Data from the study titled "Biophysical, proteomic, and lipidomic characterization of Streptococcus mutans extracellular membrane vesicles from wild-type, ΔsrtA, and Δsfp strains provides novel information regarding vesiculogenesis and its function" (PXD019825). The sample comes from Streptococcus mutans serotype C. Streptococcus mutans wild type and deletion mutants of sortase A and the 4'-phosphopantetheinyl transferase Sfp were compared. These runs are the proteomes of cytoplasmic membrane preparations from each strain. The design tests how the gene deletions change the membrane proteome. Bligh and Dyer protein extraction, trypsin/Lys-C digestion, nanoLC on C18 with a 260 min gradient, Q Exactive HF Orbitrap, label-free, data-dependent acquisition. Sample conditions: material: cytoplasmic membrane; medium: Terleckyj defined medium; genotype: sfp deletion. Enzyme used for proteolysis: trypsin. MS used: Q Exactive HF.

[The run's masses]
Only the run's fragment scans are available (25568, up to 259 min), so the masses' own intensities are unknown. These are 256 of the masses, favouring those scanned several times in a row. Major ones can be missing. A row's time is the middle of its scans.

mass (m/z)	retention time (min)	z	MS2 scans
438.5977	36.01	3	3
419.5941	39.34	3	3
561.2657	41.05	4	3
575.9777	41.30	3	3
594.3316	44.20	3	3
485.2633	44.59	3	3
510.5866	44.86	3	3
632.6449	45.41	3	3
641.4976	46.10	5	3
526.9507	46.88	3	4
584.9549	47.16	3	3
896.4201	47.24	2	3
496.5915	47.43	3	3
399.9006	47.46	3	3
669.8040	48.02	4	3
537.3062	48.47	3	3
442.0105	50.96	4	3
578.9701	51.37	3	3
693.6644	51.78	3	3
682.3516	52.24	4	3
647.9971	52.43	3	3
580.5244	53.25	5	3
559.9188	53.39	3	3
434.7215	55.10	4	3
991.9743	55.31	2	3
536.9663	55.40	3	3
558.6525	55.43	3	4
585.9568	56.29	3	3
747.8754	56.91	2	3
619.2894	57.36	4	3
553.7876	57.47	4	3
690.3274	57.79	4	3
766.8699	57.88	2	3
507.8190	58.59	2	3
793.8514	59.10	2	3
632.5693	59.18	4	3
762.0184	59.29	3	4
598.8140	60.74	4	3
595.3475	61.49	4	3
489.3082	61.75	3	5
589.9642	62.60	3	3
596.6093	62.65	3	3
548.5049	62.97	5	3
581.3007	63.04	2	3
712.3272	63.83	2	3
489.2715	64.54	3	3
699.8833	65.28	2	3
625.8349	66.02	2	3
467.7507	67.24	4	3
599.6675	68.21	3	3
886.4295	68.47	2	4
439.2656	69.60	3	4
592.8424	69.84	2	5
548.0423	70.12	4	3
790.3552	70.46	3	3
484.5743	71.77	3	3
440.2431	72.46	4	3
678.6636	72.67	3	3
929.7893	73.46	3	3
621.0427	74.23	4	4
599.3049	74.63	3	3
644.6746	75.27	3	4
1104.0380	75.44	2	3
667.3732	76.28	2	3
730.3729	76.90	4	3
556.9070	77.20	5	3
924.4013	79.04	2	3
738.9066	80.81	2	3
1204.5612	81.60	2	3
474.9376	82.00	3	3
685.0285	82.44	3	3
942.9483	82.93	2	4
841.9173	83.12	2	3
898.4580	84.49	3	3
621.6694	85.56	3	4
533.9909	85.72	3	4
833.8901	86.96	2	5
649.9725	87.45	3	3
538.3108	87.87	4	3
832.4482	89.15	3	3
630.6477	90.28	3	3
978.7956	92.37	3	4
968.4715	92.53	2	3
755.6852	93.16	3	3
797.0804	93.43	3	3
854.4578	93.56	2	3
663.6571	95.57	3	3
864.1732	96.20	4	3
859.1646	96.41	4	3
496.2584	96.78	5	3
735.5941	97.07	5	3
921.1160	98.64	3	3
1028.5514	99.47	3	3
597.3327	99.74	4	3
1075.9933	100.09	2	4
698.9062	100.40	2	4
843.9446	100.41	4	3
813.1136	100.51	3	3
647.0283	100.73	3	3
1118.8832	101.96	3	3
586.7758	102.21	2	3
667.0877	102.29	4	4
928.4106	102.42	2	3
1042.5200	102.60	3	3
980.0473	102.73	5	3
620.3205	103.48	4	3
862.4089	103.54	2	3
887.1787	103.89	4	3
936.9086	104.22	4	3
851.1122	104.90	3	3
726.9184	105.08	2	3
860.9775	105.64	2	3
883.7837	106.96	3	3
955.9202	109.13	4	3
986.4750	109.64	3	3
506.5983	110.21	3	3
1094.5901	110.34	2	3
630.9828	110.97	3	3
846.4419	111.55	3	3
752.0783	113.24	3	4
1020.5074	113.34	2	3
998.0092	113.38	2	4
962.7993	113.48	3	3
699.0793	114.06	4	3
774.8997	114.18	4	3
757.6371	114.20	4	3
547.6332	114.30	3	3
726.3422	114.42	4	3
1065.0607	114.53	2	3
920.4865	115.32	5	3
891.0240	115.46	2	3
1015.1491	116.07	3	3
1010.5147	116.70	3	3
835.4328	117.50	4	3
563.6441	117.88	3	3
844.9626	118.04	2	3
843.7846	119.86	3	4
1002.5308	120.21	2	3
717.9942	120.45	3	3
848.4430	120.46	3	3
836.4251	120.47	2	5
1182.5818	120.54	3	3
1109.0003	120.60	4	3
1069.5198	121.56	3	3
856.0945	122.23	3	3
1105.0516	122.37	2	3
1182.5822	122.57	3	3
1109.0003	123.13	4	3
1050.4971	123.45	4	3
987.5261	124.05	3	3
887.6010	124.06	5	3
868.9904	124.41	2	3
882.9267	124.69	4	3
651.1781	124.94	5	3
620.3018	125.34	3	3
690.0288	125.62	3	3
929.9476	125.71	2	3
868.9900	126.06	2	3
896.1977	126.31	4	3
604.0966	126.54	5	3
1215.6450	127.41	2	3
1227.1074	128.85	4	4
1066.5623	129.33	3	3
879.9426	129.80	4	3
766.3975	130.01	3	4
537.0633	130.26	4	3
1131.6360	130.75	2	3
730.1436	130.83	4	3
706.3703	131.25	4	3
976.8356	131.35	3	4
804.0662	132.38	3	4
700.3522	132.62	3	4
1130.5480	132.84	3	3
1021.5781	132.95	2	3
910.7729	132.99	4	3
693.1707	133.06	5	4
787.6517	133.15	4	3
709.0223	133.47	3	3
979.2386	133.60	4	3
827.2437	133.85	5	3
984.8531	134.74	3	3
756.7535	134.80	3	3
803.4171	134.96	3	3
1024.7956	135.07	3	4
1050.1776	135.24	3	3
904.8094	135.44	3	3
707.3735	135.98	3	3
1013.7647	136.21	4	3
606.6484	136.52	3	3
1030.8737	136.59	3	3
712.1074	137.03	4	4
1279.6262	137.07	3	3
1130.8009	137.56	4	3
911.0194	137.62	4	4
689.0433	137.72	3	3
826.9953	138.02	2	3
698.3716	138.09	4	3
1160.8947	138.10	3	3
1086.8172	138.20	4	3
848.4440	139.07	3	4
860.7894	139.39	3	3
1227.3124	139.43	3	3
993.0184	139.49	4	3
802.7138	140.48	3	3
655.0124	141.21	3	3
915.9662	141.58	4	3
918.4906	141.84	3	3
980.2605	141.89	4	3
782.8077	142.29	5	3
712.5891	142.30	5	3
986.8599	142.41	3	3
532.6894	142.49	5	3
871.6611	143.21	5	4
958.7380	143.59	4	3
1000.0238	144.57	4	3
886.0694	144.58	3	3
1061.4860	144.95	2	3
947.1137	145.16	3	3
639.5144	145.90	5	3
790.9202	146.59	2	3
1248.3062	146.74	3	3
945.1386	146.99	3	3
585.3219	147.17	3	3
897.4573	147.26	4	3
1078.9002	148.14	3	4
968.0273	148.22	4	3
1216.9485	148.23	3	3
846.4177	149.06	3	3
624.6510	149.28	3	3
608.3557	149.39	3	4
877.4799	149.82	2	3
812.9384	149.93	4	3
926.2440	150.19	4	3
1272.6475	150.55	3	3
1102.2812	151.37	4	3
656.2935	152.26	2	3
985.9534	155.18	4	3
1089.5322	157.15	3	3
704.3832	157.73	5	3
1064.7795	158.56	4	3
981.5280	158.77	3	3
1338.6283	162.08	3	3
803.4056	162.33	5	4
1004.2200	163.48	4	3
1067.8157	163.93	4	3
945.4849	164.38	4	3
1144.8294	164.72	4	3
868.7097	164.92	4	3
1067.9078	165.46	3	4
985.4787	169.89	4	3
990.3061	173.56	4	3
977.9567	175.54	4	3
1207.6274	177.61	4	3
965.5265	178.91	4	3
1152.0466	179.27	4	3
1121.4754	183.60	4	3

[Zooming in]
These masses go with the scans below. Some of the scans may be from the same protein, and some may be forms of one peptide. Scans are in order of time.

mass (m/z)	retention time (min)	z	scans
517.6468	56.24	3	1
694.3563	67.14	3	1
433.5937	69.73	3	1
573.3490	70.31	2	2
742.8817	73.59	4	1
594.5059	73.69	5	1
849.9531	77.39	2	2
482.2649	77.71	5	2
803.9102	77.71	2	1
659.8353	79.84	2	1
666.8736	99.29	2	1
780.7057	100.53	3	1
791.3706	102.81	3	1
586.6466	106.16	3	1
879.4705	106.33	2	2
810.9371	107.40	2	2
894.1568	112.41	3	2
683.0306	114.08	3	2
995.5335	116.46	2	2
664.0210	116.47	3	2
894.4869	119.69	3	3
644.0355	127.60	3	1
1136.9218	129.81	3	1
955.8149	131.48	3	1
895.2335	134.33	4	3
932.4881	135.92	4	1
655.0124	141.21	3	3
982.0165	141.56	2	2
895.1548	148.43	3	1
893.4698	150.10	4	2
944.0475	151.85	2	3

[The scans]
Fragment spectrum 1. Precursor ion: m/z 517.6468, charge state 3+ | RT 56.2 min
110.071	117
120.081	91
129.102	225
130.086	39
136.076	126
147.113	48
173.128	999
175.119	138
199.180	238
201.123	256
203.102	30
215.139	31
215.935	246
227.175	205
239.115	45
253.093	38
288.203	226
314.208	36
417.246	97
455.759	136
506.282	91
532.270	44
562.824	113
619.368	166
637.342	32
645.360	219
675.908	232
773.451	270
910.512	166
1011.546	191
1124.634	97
Annotation: 110.07 immonium H, 173.13 a2, 175.12 y1, 199.18 internal II-CO, 201.12 b2, 215.14 internal IT, 227.18 internal II, 239.12 internal TH, 288.20 y2, 314.21 b3, 417.25 y3, 455.76 y7(2+), 506.28 y8(2+), 532.27 y4, 562.82 y9(2+), 619.37 y10(2+), 645.36 y5, 675.91 y11(2+), 773.45 y6, 910.51 y7, 1124.63 y9
What it could be:
1. SIILITHKLDEIR: near certain
From: ABC transporter ATP-binding protein (IGS65_002670, A0AAX1K4I4)

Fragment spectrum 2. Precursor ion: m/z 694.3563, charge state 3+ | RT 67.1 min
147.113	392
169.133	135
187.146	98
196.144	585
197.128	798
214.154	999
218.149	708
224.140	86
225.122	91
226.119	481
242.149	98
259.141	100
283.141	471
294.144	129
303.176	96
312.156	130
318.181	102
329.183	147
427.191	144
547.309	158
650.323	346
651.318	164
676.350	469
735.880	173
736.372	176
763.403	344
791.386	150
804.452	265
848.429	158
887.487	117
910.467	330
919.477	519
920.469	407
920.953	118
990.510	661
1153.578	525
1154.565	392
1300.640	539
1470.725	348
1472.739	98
Annotation: 147.11 y1, 214.15 a2, 218.15 y2, 224.14 b2-H2O, 225.12 b2-NH3, 226.12 internal PQ, 242.15 b2, 283.14 internal GPQ, 312.16 b3-NH3, 318.18 internal GLF, 329.18 b3, 547.31 y5, 650.32 b7-H2O, 651.32 b7-NH3, 676.35 y6, 735.88 y13(2+), 763.40 b8-H2O, 791.39 y14-NH3(2+), 804.45 y7, 848.43 y15(2+), 910.47 b9-H2O, 919.48 y8, 920.47 y17(2+), 990.51 y9, 1153.58 y10, 1300.64 y11, 1470.73 y13
What it could be:
1. QISGPQGLFYADKESLEAK: near certain
From: NADH oxidase (Q54453)

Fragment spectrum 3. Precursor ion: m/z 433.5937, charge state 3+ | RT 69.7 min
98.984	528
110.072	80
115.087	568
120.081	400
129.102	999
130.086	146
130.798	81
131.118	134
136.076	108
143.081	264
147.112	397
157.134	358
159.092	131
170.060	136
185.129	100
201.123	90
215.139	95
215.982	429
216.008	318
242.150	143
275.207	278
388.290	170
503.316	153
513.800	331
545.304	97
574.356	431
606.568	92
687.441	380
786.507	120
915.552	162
Annotation: 115.09 a2, 129.10 y1-H2O, 130.09 y1-NH3, 143.08 b2, 147.11 y1, 157.13 internal AL-CO, 185.13 internal AL, 242.15 internal LQ, 275.21 y2, 388.29 y3, 503.32 y4, 513.80 y9-NH3(2+), 574.36 y5, 687.44 y6, 786.51 y7, 915.55 y8
What it could be:
1. AALQEVLADLKK: near certain
From: Anthranilate synthase component 1 (trpE, A0AAX1K1B5)

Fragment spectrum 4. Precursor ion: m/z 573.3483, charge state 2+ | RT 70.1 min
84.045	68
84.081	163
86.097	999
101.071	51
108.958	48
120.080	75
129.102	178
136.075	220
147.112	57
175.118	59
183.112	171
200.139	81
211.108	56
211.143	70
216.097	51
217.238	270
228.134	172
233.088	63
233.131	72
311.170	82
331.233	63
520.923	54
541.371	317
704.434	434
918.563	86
Annotation: 84.08 immonium K-NH3, 86.10 immonium L/I, 129.10 y1-H2O, 136.08 immonium Y, 147.11 y1, 200.14 a2, 211.11 b2-NH3, 211.14 internal PL, 216.10 internal NT, 228.13 b2, 311.17 b3-H2O, 331.23 y3, 541.37 y5, 704.43 y6, 918.56 y8
What it could be:
1. LNTIYPLLAK: near certain
From: Asparagine--oxo-acid transaminase (aspB, Q8DTM1)

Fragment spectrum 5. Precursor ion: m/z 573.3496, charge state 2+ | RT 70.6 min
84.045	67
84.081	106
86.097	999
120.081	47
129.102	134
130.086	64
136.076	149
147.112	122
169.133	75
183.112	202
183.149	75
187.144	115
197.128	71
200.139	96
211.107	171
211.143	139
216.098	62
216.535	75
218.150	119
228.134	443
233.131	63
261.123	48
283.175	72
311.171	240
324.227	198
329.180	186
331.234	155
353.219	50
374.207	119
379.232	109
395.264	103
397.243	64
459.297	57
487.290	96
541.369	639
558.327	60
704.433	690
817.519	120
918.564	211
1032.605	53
Same precursor as scan 4. Recurring here: scan 4's b2, y1, y3, y5, y6 and y8.
Annotation: 84.08 immonium K-NH3, 86.10 immonium L/I, 129.10 y1-H2O, 130.09 y1-NH3, 136.08 immonium Y, 147.11 y1, 183.15 internal PL-CO, 200.14 a2, 211.11 b2-NH3, 211.14 internal PL, 216.10 internal NT, 218.15 y2, 228.13 b2, 261.12 internal YP, 311.17 b3-H2O, 324.23 internal PLL, 329.18 b3, 331.23 y3, 374.21 internal IYP, 395.26 internal PLLA, 487.29 internal IYPL, 541.37 y5, 704.43 y6, 817.52 y7, 918.56 y8, 1032.61 y9
What it could be:
1. LNTIYPLLAK: near certain
From: Asparagine--oxo-acid transaminase (aspB, Q8DTM1)

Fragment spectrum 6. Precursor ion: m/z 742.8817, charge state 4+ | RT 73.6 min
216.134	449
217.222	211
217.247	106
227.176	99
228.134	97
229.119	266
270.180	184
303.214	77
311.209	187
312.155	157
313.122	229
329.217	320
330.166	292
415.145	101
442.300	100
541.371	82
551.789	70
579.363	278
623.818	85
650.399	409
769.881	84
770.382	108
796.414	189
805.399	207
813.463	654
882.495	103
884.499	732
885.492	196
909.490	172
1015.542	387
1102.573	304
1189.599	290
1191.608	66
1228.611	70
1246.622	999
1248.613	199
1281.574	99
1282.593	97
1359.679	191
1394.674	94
Annotation: 216.13 b2, 227.18 internal IL, 303.21 y2, 311.21 b3-H2O, 329.22 b3, 415.15 internal PDSD, 442.30 b4, 541.37 b5, 551.79 y9(2+), 579.36 y4, 623.82 y11(2+), 650.40 y5, 769.88 b14(2+), 770.38 b14(2+) 13C, 805.40 b15(2+), 813.46 y6, 884.50 y7, 1015.54 y8, 1102.57 y9, 1189.60 y10, 1228.61 y11-H2O, 1246.62 y11
What it could be:
1. SKILVFGHQNPDSDAIGSSMAYAYLKR: near certain
From: Probable manganese-dependent inorganic pyrophosphatase (ppaC, O68579)

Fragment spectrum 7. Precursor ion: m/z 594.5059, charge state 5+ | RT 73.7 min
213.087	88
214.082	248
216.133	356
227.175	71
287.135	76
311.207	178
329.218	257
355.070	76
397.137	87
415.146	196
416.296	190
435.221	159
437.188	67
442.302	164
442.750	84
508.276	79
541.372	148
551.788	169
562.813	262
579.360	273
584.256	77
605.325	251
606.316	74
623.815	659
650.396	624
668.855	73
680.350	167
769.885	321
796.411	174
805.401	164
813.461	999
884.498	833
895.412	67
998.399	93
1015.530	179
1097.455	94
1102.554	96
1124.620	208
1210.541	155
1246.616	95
The same neutral mass as scan 6, in a different charge state and at about the same time. The peaks in common include that scan's y4, y5, y6, y7, y8, y9(2+), y11 and y11(2+).
Annotation: 213.09 internal PD, 216.13 b2, 227.18 internal IL, 311.21 b3-H2O, 329.22 b3, 415.15 internal PDSD, 416.30 y3, 437.19 internal GHQN, 442.30 b4, 442.75 y7(2+), 508.28 y8(2+), 541.37 b5, 551.79 y9(2+), 562.81 b10(2+), 579.36 y4, 623.82 y11(2+), 650.40 y5, 668.86 b12(2+), 680.35 y12(2+), 769.89 b14(2+), 805.40 b15(2+), 813.46 y6, 884.50 y7, 1015.53 y8, 1124.62 b10, 1246.62 y11
What it could be:
1. SKILVFGHQNPDSDAIGSSMAYAYLKR: near certain
From: Probable manganese-dependent inorganic pyrophosphatase (ppaC, O68579)

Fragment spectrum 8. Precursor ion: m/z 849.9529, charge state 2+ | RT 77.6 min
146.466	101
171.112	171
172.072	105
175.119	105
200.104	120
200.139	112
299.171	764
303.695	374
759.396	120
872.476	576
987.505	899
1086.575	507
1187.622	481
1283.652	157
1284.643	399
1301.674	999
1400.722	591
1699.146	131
Annotation: 171.11 b2, 175.12 y1, 200.10 internal AQ, 299.17 b3, 759.40 y6, 872.48 y7, 987.51 y8, 1086.58 y9, 1187.62 y10, 1283.65 y11-H2O, 1284.64 y11-NH3, 1301.67 y11, 1400.72 y12
What it could be:
1. VAQVNTVDINEVLER: near certain
From: Probable manganese-dependent inorganic pyrophosphatase (ppaC, O68579)

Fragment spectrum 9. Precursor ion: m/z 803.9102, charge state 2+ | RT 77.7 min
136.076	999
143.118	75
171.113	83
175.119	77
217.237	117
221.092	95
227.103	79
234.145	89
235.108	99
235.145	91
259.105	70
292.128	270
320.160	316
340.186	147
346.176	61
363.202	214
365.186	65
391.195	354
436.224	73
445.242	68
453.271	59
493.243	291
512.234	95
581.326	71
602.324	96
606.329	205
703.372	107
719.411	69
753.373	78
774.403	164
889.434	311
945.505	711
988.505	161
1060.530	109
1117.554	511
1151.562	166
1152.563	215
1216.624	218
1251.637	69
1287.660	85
Annotation: 136.08 immonium Y, 143.12 internal AV-CO, 171.11 internal AV, 221.09 internal GY, 227.10 internal PE, 234.15 y2, 235.11 internal YA, 292.13 internal GYA, 320.16 b3, 340.19 internal PEI, 363.20 a4, 365.19 y3, 391.20 b4, 436.22 y4, 453.27 internal PEII, 493.24 y5, 581.33 internal PEIIGA, 606.33 y6, 719.41 y7, 945.51 y9, 1060.53 y10, 1117.55 y11, 1216.62 y12, 1287.66 y13
What it could be:
1. VGYAVGDPEIIGAMSK: near certain
From: Asparagine--oxo-acid transaminase (aspB, Q8DTM1)
Probably mixed in: SGNPSMGVGAGNGAVYVDATANLER (3+, m/z 803.05): 175.12 y1, 259.11 b3, 602.32 y5, 703.37 y6, 889.43 y8, 988.51 y9, 1151.56 y10

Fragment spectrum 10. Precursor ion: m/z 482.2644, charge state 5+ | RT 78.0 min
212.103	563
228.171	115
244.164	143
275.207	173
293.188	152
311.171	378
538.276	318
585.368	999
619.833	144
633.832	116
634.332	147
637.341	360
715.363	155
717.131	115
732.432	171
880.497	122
Annotation: 212.10 internal PN, 228.17 internal VK, 275.21 y2, 293.19 y5(2+), 311.17 internal PNV, 538.28 b5, 585.37 y5, 637.34 b6, 715.36 y12-NH3(2+), 732.43 y6
What it could be:
1. VPGFHVVKPEGAFYFFPNVKK: very likely
From: Asparagine--oxo-acid transaminase (aspB, Q8DTM1)

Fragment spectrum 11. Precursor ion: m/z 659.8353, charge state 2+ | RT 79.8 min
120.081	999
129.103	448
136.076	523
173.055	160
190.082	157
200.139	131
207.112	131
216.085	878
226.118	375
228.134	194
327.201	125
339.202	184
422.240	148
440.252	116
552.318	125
Annotation: 120.08 immonium F, 173.06 y2-NH3, 190.08 y2, 200.14 a2, 226.12 internal PQ, 228.13 b2, 327.20 b3, 339.20 internal PQL, 440.25 internal PQLT, 552.32 b5
What it could be:
1. QVVPQLTESFNG: very likely
From: Probable manganese-dependent inorganic pyrophosphatase (ppaC, O68579)

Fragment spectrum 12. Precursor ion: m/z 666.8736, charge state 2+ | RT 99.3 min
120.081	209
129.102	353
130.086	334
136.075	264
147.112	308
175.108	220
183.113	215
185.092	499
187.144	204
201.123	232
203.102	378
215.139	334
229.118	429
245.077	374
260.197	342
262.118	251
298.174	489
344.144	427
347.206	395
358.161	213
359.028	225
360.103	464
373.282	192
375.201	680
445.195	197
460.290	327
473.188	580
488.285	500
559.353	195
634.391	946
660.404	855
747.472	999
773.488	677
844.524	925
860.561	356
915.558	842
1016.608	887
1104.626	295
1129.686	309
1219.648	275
Annotation: 120.08 immonium F, 129.10 y1-H2O, 130.09 y1-NH3, 147.11 y1, 201.12 a2, 229.12 b2, 260.20 y2, 262.12 internal GGF, 344.14 b3, 358.16 internal DEI, 360.10 internal DDE, 373.28 y3, 375.20 internal IGGF, 445.20 a4, 473.19 b4, 634.39 y6, 747.47 y7, 860.56 y8, 1104.63 y10, 1219.65 y11
What it could be:
1. IDDEIIGGFIIK: near certain
From: ATP synthase subunit delta (atpH, P95786)
Probably mixed in: TTLTAAITTVLAR (2+, m/z 666.40): 203.10 b2, 559.35 y5, 660.40 y6, 773.49 y7, 844.52 y8, 915.56 y9, 1016.61 y10, 1129.69 y11

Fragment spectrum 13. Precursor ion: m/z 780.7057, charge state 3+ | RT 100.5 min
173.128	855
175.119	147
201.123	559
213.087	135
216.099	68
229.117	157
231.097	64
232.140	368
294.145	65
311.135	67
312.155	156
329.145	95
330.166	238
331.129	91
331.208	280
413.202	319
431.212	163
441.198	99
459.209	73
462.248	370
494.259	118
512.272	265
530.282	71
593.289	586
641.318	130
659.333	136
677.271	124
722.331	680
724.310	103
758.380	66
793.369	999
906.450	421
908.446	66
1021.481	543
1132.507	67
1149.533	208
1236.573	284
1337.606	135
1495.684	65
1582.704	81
Annotation: 173.13 a2, 175.12 y1, 201.12 b2, 213.09 internal ET-H2O, 216.10 internal SQ, 229.12 internal VE, 231.10 internal ET, 232.14 y2, 312.16 b3-H2O, 330.17 b3, 331.21 y3, 413.20 b4-H2O, 431.21 b4, 459.21 internal ETVE, 462.25 y4, 512.27 b5-H2O, 530.28 b5, 593.29 y5, 641.32 b6-H2O, 722.33 y6, 793.37 y7, 906.45 y8, 1021.48 y9, 1132.51 y10-NH3, 1149.53 y10, 1236.57 y11, 1337.61 y12, 1495.68 y14, 1582.70 y15
What it could be:
1. SIETVEVSGTTSQDLAEMMVGR: near certain
From: ABC transporter ATP-binding protein (IGS65_002670, A0AAX1K4I4)

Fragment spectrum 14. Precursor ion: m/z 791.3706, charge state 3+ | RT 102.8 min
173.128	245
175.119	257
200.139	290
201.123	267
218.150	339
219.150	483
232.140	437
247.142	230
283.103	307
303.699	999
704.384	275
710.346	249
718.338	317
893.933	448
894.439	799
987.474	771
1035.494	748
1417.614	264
Against scan 13, this peptide measures about 31.99 Da heavier. Shared peaks include scan 13's b2, y1 and y2.
Annotation: 173.13 a2, 175.12 y1, 201.12 b2, 232.14 y2, 1417.61 b14-NH3
What it could be:
1. SIETVEVSGTTSQDLAEM(ox)M(ox)VGR: toss-up
From: ABC transporter ATP-binding protein (IGS65_002670, A0AAX1K4I4), if the peptide is right

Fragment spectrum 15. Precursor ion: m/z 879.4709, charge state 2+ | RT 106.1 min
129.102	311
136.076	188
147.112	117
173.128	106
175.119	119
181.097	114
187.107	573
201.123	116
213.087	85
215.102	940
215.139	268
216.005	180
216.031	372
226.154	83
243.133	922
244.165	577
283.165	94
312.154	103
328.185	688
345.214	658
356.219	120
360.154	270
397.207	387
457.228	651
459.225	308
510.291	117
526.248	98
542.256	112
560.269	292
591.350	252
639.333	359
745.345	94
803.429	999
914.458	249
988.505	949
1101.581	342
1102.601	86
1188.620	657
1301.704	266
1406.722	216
Annotation: 129.10 y1-H2O, 147.11 y1, 173.13 internal LS-CO, 187.11 a2, 201.12 internal LS, 213.09 internal PD, 215.10 b2, 215.14 internal LE-CO, 226.15 y2-H2O, 243.13 internal LE, 244.17 y2, 328.19 b3, 345.21 y3, 356.22 internal LEL, 360.15 internal PDF, 457.23 b4, 459.23 internal PDFV, 560.27 internal PDFVT, 591.35 y5, 639.33 b6-H2O, 803.43 y7, 914.46 y8-NH3, 988.51 y9, 1101.58 y10, 1188.62 y11, 1301.70 y12
What it could be:
1. DVLELSLGQPDFVTPK: near certain
From: Asparagine--oxo-acid transaminase (aspB, Q8DTM1)

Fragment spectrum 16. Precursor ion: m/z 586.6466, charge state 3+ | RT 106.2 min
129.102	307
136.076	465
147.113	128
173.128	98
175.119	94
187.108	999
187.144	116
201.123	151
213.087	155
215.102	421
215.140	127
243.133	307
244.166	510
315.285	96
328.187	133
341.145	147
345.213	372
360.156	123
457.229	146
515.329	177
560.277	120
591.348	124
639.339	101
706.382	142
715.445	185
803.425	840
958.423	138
The same neutral mass as scan 15, at another charge and at about the same time. Recurring here: scan 15's b2, b3, b4, y1, y2, y3, y5 and y7.
Annotation: 129.10 y1-H2O, 147.11 y1, 173.13 internal LS-CO, 187.11 a2, 201.12 internal LS, 213.09 internal PD, 215.10 b2, 215.14 internal LE-CO, 243.13 internal LE, 244.17 y2, 328.19 b3, 341.15 internal QPD, 345.21 y3, 360.16 internal PDF, 457.23 b4, 591.35 y5, 639.34 b6-H2O, 706.38 y6, 803.43 y7
What it could be:
1. DVLELSLGQPDFVTPK: near certain
From: Asparagine--oxo-acid transaminase (aspB, Q8DTM1)

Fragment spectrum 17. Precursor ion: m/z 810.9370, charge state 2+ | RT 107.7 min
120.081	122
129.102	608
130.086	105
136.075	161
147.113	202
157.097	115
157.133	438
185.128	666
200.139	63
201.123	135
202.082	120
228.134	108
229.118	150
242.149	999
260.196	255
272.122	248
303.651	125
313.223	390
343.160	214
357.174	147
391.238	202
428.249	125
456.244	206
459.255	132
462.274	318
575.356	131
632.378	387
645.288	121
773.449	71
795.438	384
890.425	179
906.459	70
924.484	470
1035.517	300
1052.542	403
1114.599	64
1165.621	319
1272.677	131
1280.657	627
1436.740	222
Annotation: 129.10 y1-H2O, 130.09 y1-NH3, 136.08 immonium Y, 147.11 y1, 157.10 internal GV, 157.13 a2, 185.13 b2, 201.12 internal DL-CO, 228.13 internal AGV, 229.12 internal DL, 242.15 b3, 260.20 y2, 272.12 internal GVD, 343.16 internal AGVD, 357.17 internal DLQ, 391.24 y3, 428.25 a5, 456.24 b5, 462.27 y4, 575.36 y5, 632.38 y6, 795.44 y7, 924.48 y8, 1035.52 y9-NH3, 1052.54 y9, 1165.62 y10, 1280.66 y11, 1436.74 y13
What it could be:
1. IAGVDLQEYGLAMLK: near certain
From: Probable manganese-dependent inorganic pyrophosphatase (ppaC, O68579)

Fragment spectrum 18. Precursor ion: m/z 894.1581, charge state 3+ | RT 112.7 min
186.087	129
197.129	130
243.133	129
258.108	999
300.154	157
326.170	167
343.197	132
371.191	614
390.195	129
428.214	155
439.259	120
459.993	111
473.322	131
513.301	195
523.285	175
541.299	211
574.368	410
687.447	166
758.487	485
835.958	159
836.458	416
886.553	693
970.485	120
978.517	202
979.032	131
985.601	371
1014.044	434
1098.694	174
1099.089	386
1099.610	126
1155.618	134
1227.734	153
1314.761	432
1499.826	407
Annotation: 186.09 internal GQ, 243.13 internal EI, 258.11 b3, 300.15 internal GEI, 343.20 a4, 371.19 b4, 473.32 y4, 513.30 a6, 523.29 b6-H2O, 541.30 b6, 574.37 y5, 687.45 y6, 758.49 y7, 835.96 y16(2+), 886.55 y8, 978.52 y19(2+), 985.60 y9, 1014.04 y20(2+), 1098.69 y10, 1099.09 y22(2+), 1155.62 y23(2+), 1227.73 y11, 1314.76 y12, 1499.83 y14
What it could be:
1. AGEIIGIAGIDGNGQSELVQAITGLRK: near certain
From: ABC transporter ATP-binding protein (IGS65_002670, A0AAX1K4I4)

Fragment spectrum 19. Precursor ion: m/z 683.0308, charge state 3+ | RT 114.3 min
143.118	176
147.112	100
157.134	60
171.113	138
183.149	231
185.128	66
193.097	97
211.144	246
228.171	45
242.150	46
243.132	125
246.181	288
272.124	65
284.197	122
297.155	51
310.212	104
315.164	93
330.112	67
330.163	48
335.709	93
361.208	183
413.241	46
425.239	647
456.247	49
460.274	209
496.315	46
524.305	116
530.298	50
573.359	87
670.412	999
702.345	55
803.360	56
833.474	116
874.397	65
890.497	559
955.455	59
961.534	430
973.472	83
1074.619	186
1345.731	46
Annotation: no ion series assigned
What it could be: unassigned

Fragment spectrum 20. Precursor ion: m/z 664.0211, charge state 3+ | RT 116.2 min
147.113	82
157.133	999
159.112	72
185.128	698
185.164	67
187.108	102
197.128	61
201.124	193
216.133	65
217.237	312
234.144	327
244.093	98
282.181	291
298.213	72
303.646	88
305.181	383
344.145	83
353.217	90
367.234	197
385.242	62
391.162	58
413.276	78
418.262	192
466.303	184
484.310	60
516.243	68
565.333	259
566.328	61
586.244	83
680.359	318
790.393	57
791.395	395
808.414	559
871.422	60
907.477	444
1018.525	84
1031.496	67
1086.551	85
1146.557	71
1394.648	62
Annotation: 147.11 y1, 157.13 a2, 159.11 internal SV-CO, 185.13 b2, 187.11 internal SV, 201.12 y4-NH3(2+), 216.13 y2-H2O, 234.14 y2, 244.09 internal DQ, 298.21 b3, 305.18 y3, 344.15 internal LDD, 367.23 b4-H2O, 385.24 b4, 391.16 internal QDF, 413.28 internal ILSV, 418.26 y4, 466.30 b5-H2O, 484.31 b5, 565.33 y5, 680.36 y6, 791.40 y7-NH3, 808.41 y7, 907.48 y8, 1018.53 y9-NH3, 1146.56 y10-NH3
What it could be:
1. AILSVLDDQQVQDFLASK: near certain
From: ATP synthase subunit delta (atpH, P95786)

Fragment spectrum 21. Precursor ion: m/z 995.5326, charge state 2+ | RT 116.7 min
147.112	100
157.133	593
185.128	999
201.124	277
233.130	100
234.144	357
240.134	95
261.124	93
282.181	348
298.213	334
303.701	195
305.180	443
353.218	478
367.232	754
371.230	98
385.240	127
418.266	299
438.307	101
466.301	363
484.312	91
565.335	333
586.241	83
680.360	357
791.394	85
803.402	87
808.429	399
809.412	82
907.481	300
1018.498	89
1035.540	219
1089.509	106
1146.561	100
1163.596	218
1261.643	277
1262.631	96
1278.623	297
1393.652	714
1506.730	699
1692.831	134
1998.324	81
Same neutral mass as scan 20, in a different charge state and at about the same time. The peaks in common include that scan's b5, y1, y2, y3, y4, y5, y6 and y8.
Annotation: 147.11 y1, 157.13 a2, 185.13 b2, 201.12 internal LS, 234.14 y2, 298.21 b3, 305.18 y3, 367.23 b4-H2O, 385.24 b4, 418.27 y4, 466.30 b5-H2O, 484.31 b5, 565.34 y5, 680.36 y6, 791.39 y7-NH3, 803.40 y14(2+), 907.48 y8, 1018.50 y9-NH3, 1035.54 y9, 1146.56 y10-NH3, 1163.60 y10, 1278.62 y11, 1393.65 y12, 1506.73 y13, 1692.83 y15
What it could be:
1. AILSVLDDQQVQDFLASK: near certain
From: ATP synthase subunit delta (atpH, P95786)

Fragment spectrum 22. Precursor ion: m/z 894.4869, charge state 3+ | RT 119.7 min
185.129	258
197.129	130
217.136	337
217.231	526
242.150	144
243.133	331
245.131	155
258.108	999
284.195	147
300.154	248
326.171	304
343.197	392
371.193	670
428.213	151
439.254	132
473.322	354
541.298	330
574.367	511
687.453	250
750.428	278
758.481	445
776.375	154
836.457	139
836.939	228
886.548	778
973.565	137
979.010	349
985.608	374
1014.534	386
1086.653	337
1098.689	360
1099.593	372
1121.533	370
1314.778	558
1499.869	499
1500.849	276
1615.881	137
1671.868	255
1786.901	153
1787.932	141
Against scan 18, this peptide measures about 0.99 Da heavier. Recurring here: that scan's y4, y5, y6, y7, y8, y9, y10 and y12. Moved by the same mass, divided by the ion's charge: scan 18's y16(2+) to 836.46, y19(2+) to 979.01, y20(2+) to 1014.53, y22(2+) to 1099.59.
Annotation: 185.13 internal IA, 242.15 internal GIA, 243.13 internal EI, 258.11 b3, 284.20 internal IIG, 300.15 internal GEI, 343.20 a4, 371.19 b4, 473.32 y4, 541.30 b6, 574.37 y5, 687.45 y6, 750.43 y14(2+), 758.48 y7, 836.46 y16(2+), 886.55 y8, 979.01 y19(2+), 985.61 y9, 1014.53 y20(2+), 1098.69 y10, 1099.59 y22(2+), 1314.78 y12, 1499.87 y14, 1786.90 y17
What it could be:
1. AGEIIGIAGIDGN(deam)GQSELVQAITGLRK: very likely
From: ABC transporter ATP-binding protein (IGS65_002670, A0AAX1K4I4)

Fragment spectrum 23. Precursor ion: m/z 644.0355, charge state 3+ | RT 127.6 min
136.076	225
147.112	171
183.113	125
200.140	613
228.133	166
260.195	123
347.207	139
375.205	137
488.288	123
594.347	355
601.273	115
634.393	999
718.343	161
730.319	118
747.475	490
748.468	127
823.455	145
Relative to scan 12, the neutral mass is about 597.35 Da heavier. Recurring here: scan 12's y1, y2, y6 and y7.
Annotation: 147.11 y1, 200.14 a2, 228.13 b2, 260.20 y2, 375.21 internal IGGF, 634.39 y6, 747.48 y7
What it could be:
1. NLIEKIDDEIIGGFIIK: very likely
From: ATP synthase subunit delta (atpH, P95786)

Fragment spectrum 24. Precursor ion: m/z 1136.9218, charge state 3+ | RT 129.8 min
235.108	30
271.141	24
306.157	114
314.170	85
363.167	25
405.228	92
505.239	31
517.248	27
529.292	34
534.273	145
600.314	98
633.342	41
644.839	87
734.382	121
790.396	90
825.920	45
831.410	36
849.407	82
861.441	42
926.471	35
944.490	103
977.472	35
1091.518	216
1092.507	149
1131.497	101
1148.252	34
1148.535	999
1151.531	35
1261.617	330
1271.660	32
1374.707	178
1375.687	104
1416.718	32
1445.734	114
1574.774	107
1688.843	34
Annotation: 235.11 internal YA, 271.14 internal AAQ, 306.16 y2, 314.17 internal AIE, 363.17 internal AQY, 405.23 y3, 517.25 y4-NH3, 529.29 b5, 534.27 y4, 633.34 y5, 734.38 y6, 831.41 b8, 849.41 y7, 926.47 b9-H2O, 944.49 b9, 977.47 y8, 1091.52 y9, 1131.50 y10-NH3, 1148.54 y10, 1261.62 y11, 1271.66 b13-NH3, 1374.71 y12, 1416.72 b14, 1445.73 y13, 1574.77 y14
What it could be:
1. IVSQTTSNLTTAAQYAAIEALIGNQDTVEVMR: very likely
From: Asparagine--oxo-acid transaminase (aspB, Q8DTM1)

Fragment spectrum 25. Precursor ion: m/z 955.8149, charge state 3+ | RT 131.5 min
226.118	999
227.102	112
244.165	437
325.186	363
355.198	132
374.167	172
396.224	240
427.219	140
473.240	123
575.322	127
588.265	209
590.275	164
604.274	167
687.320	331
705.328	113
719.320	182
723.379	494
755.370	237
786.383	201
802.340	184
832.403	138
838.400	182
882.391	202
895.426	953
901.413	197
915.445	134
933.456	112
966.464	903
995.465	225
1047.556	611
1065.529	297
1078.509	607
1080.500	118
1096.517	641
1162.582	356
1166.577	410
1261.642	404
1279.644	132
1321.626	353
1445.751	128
Annotation: no ion series assigned
What it could be: unidentified
Part of the spectrum fits: YPLTDYELTPQVAIVDPEFVMTVPK (3+, m/z 955.82): 244.17 y2, 575.32 y5, 882.39 b7, 1047.56 y9, 1096.52 b9, 1162.58 y10, 1261.64 y11, 1321.63 b11

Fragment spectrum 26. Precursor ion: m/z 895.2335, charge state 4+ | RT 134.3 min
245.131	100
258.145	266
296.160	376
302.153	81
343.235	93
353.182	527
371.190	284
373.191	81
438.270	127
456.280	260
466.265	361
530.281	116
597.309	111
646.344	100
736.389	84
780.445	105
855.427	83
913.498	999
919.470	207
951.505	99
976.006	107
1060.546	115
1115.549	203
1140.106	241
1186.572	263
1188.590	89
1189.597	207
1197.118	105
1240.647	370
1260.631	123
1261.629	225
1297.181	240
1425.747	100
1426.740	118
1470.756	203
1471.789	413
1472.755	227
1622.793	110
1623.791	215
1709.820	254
Annotation: 245.13 internal LM, 258.15 internal LSG, 296.16 b3-H2O, 302.15 internal GLM, 353.18 b4-H2O, 371.19 b4, 373.19 internal AGLM, 466.27 b5-H2O, 597.31 b6-H2O, 646.34 y6, 855.43 y17(2+), 913.50 y9, 919.47 y18(2+), 976.01 y19(2+), 1115.55 y11, 1186.57 y12, 1188.59 y23-NH3(2+), 1197.12 y23(2+), 1240.65 y24(2+), 1297.18 y25(2+), 1425.75 y28(2+), 1622.79 y16, 1623.79 y16 13C, 1709.82 y17
What it could be:
1. EIAGLMLSGLISDTLLLKSPTTHASDPAVAEDLAK: very likely
From: a variant or close relative of Probable manganese-dependent inorganic pyrophosphatase (ppaC, O68579)

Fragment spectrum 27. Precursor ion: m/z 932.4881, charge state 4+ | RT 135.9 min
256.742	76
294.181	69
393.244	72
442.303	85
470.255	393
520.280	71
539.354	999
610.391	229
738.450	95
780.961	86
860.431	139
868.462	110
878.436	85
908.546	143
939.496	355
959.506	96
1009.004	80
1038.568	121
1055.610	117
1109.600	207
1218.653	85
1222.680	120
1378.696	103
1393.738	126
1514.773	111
Annotation: 294.18 internal PPV, 442.30 y4, 470.26 b9(2+), 539.35 y5, 610.39 y6, 738.45 y7, 868.46 b8, 908.55 y9, 939.50 b9, 1009.00 b20-H2O(2+), 1038.57 b10, 1055.61 y10, 1109.60 b11, 1222.68 b12, 1393.74 b14
What it could be:
1. RQLGVDAQAVALGNPNEETAFVLDYFGIQAPPVVK: very likely
From: Probable manganese-dependent inorganic pyrophosphatase (ppaC, O68579)

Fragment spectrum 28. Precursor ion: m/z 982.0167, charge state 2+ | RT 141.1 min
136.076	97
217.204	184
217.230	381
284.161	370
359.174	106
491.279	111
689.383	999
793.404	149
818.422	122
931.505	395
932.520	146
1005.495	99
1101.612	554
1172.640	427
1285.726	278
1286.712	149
Annotation: 284.16 b3-H2O, 359.17 internal LMN, 491.28 y5, 689.38 y7, 818.42 y8, 931.51 y9, 1101.61 y11, 1172.64 y12, 1285.73 y13
What it could be:
1. STLMNMLAGLLEPTSGSIK: very likely
From: ABC transporter ATP-binding protein (IGS65_002670, A0AAX1K4I4)

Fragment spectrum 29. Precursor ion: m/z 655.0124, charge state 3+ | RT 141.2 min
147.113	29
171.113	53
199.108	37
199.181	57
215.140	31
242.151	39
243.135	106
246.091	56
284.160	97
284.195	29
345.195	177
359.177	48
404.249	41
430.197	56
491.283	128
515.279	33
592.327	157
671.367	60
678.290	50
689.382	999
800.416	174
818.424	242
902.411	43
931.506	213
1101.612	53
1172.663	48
The same neutral mass as scan 28, at another charge and at about the same time. The peaks in common include that scan's y5, y7, y8, y9, y11 and y12.
Annotation: 147.11 y1, 171.11 internal GL, 199.11 internal PT, 215.14 internal TL, 242.15 internal LAG, 243.14 internal LE, 246.09 internal MN, 284.16 b3-H2O, 284.20 internal GLL, 345.20 y7(2+), 404.25 y4, 491.28 y5, 592.33 y6, 671.37 y7-H2O, 678.29 b6, 689.38 y7, 800.42 y8-H2O, 818.42 y8, 902.41 b9-NH3, 931.51 y9, 1101.61 y11, 1172.66 y12
What it could be:
1. STLMNMLAGLLEPTSGSIK: near certain
From: ABC transporter ATP-binding protein (IGS65_002670, A0AAX1K4I4)

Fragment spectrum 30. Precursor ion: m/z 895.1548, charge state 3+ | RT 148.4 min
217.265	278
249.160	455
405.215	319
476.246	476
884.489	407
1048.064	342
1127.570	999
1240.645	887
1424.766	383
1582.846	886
Annotation: 249.16 a2, 405.22 b3, 476.25 b4, 884.49 y8, 1048.06 y19(2+), 1127.57 y10, 1240.65 y11, 1424.77 y13, 1582.85 y15
What it could be:
1. LYQALVNWLGTAILNEAGELNRPK: very likely
From: Dephospho-CoA kinase (coaE, Q8DSZ0)

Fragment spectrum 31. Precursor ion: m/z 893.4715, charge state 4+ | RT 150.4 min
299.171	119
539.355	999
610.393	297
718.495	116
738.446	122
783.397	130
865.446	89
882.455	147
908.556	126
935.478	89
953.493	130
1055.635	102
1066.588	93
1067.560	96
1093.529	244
Relative to scan 27, this peptide measures about 156.07 Da lighter. The peaks in common include that scan's y5, y6, y7 and y9.
Annotation: 299.17 b3, 539.36 y5, 610.39 y6, 738.45 y7, 783.40 b8, 865.45 b9-NH3, 882.46 b9, 908.56 y9, 953.49 b10, 1055.64 y10, 1066.59 b11
What it could be:
1. QLGVDAQAVALGNPNEETAFVLDYFGIQAPPVVK: very likely
From: Probable manganese-dependent inorganic pyrophosphatase (ppaC, O68579)

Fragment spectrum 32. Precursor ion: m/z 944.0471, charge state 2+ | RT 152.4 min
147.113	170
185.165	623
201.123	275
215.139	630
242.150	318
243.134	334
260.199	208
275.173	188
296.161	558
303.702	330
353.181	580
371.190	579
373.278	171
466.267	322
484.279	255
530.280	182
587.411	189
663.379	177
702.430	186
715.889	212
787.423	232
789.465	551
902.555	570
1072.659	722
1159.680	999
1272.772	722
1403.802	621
Annotation: 147.11 y1, 201.12 internal LS, 215.14 a2, 242.15 internal IAG, 243.13 b2, 260.20 y2, 296.16 b3-H2O, 353.18 b4-H2O, 371.19 b4, 373.28 y3, 466.27 b5-H2O, 484.28 b5, 587.41 y5, 702.43 y6, 789.47 y7, 902.56 y8, 1072.66 y10, 1159.68 y11, 1272.77 y12, 1403.80 y13
What it could be:
1. EIAGLMLSGLISDTLLLK: near certain
From: a variant or close relative of Probable manganese-dependent inorganic pyrophosphatase (ppaC, O68579)

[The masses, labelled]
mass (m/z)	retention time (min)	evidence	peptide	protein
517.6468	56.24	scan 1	SIILITHKLDEIR	ABC transporter ATP-binding protein (A0AAX1K4I4)
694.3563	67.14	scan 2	QISGPQGLFYADKESLEAK	NADH oxidase (Q54453)
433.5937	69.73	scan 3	AALQEVLADLKK	trpE
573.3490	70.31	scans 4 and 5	LNTIYPLLAK	aspB
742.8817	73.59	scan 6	SKILVFGHQNPDSDAIGSSMAYAYLKR	ppaC
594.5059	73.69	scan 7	SKILVFGHQNPDSDAIGSSMAYAYLKR	ppaC
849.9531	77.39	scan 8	VAQVNTVDINEVLER	ppaC
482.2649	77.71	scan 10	VPGFHVVKPEGAFYFFPNVKK	aspB
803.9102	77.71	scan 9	VGYAVGDPEIIGAMSK	aspB
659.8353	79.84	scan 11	QVVPQLTESFNG	ppaC
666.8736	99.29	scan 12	IDDEIIGGFIIK	atpH
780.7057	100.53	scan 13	SIETVEVSGTTSQDLAEMMVGR	ABC transporter ATP-binding protein (A0AAX1K4I4)
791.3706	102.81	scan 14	SIETVEVSGTTSQDLAEM(ox)M(ox)VGR (uncertain)	ABC transporter ATP-binding protein (A0AAX1K4I4), if the peptide is right
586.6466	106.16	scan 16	DVLELSLGQPDFVTPK	aspB
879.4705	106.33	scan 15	DVLELSLGQPDFVTPK	aspB
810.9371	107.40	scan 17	IAGVDLQEYGLAMLK	ppaC
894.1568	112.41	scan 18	AGEIIGIAGIDGNGQSELVQAITGLRK	ABC transporter ATP-binding protein (A0AAX1K4I4)
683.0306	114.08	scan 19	unlabelled	-
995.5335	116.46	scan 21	AILSVLDDQQVQDFLASK	atpH
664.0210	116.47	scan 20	AILSVLDDQQVQDFLASK	atpH
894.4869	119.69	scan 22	AGEIIGIAGIDGN(deam)GQSELVQAITGLRK	ABC transporter ATP-binding protein (A0AAX1K4I4)
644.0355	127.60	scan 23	NLIEKIDDEIIGGFIIK	atpH
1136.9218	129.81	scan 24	IVSQTTSNLTTAAQYAAIEALIGNQDTVEVMR	aspB
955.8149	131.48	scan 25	unlabelled	-
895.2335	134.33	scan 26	EIAGLMLSGLISDTLLLKSPTTHASDPAVAEDLAK	a variant or close relative of ppaC
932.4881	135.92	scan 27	RQLGVDAQAVALGNPNEETAFVLDYFGIQAPPVVK	ppaC
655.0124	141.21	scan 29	STLMNMLAGLLEPTSGSIK	ABC transporter ATP-binding protein (A0AAX1K4I4)
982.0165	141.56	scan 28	STLMNMLAGLLEPTSGSIK	ABC transporter ATP-binding protein (A0AAX1K4I4)
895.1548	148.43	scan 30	LYQALVNWLGTAILNEAGELNRPK	coaE
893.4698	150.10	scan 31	QLGVDAQAVALGNPNEETAFVLDYFGIQAPPVVK	ppaC
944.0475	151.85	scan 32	EIAGLMLSGLISDTLLLK	a variant or close relative of ppaC

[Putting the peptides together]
- Scans 1, 13, 18, 22, 28 and 29: 4 peptides of ABC transporter ATP-binding protein (IGS65_002670, A0AAX1K4I4). These scans cover residues 45-63, 193-205, 219-240 and 283-309 of its 510 residues. Scan 14 may belong here too.
- Scans 4, 5, 9, 10, 15, 16 and 24: 5 peptides of Asparagine--oxo-acid transaminase (aspB, Q8DTM1). These scans cover residues 32-47, 248-295 and 302-332 of its 393 residues.
- Scans 6, 7, 8, 11, 17, 26, 27, 31 and 32: 8 peptides of Probable manganese-dependent inorganic pyrophosphatase (ppaC, O68579) or of its close relatives.
- Scans 12, 20, 21 and 23: 3 peptides of ATP synthase subunit delta (atpH, P95786). These scans cover residues 35-52 and 140-156 of its 178 residues.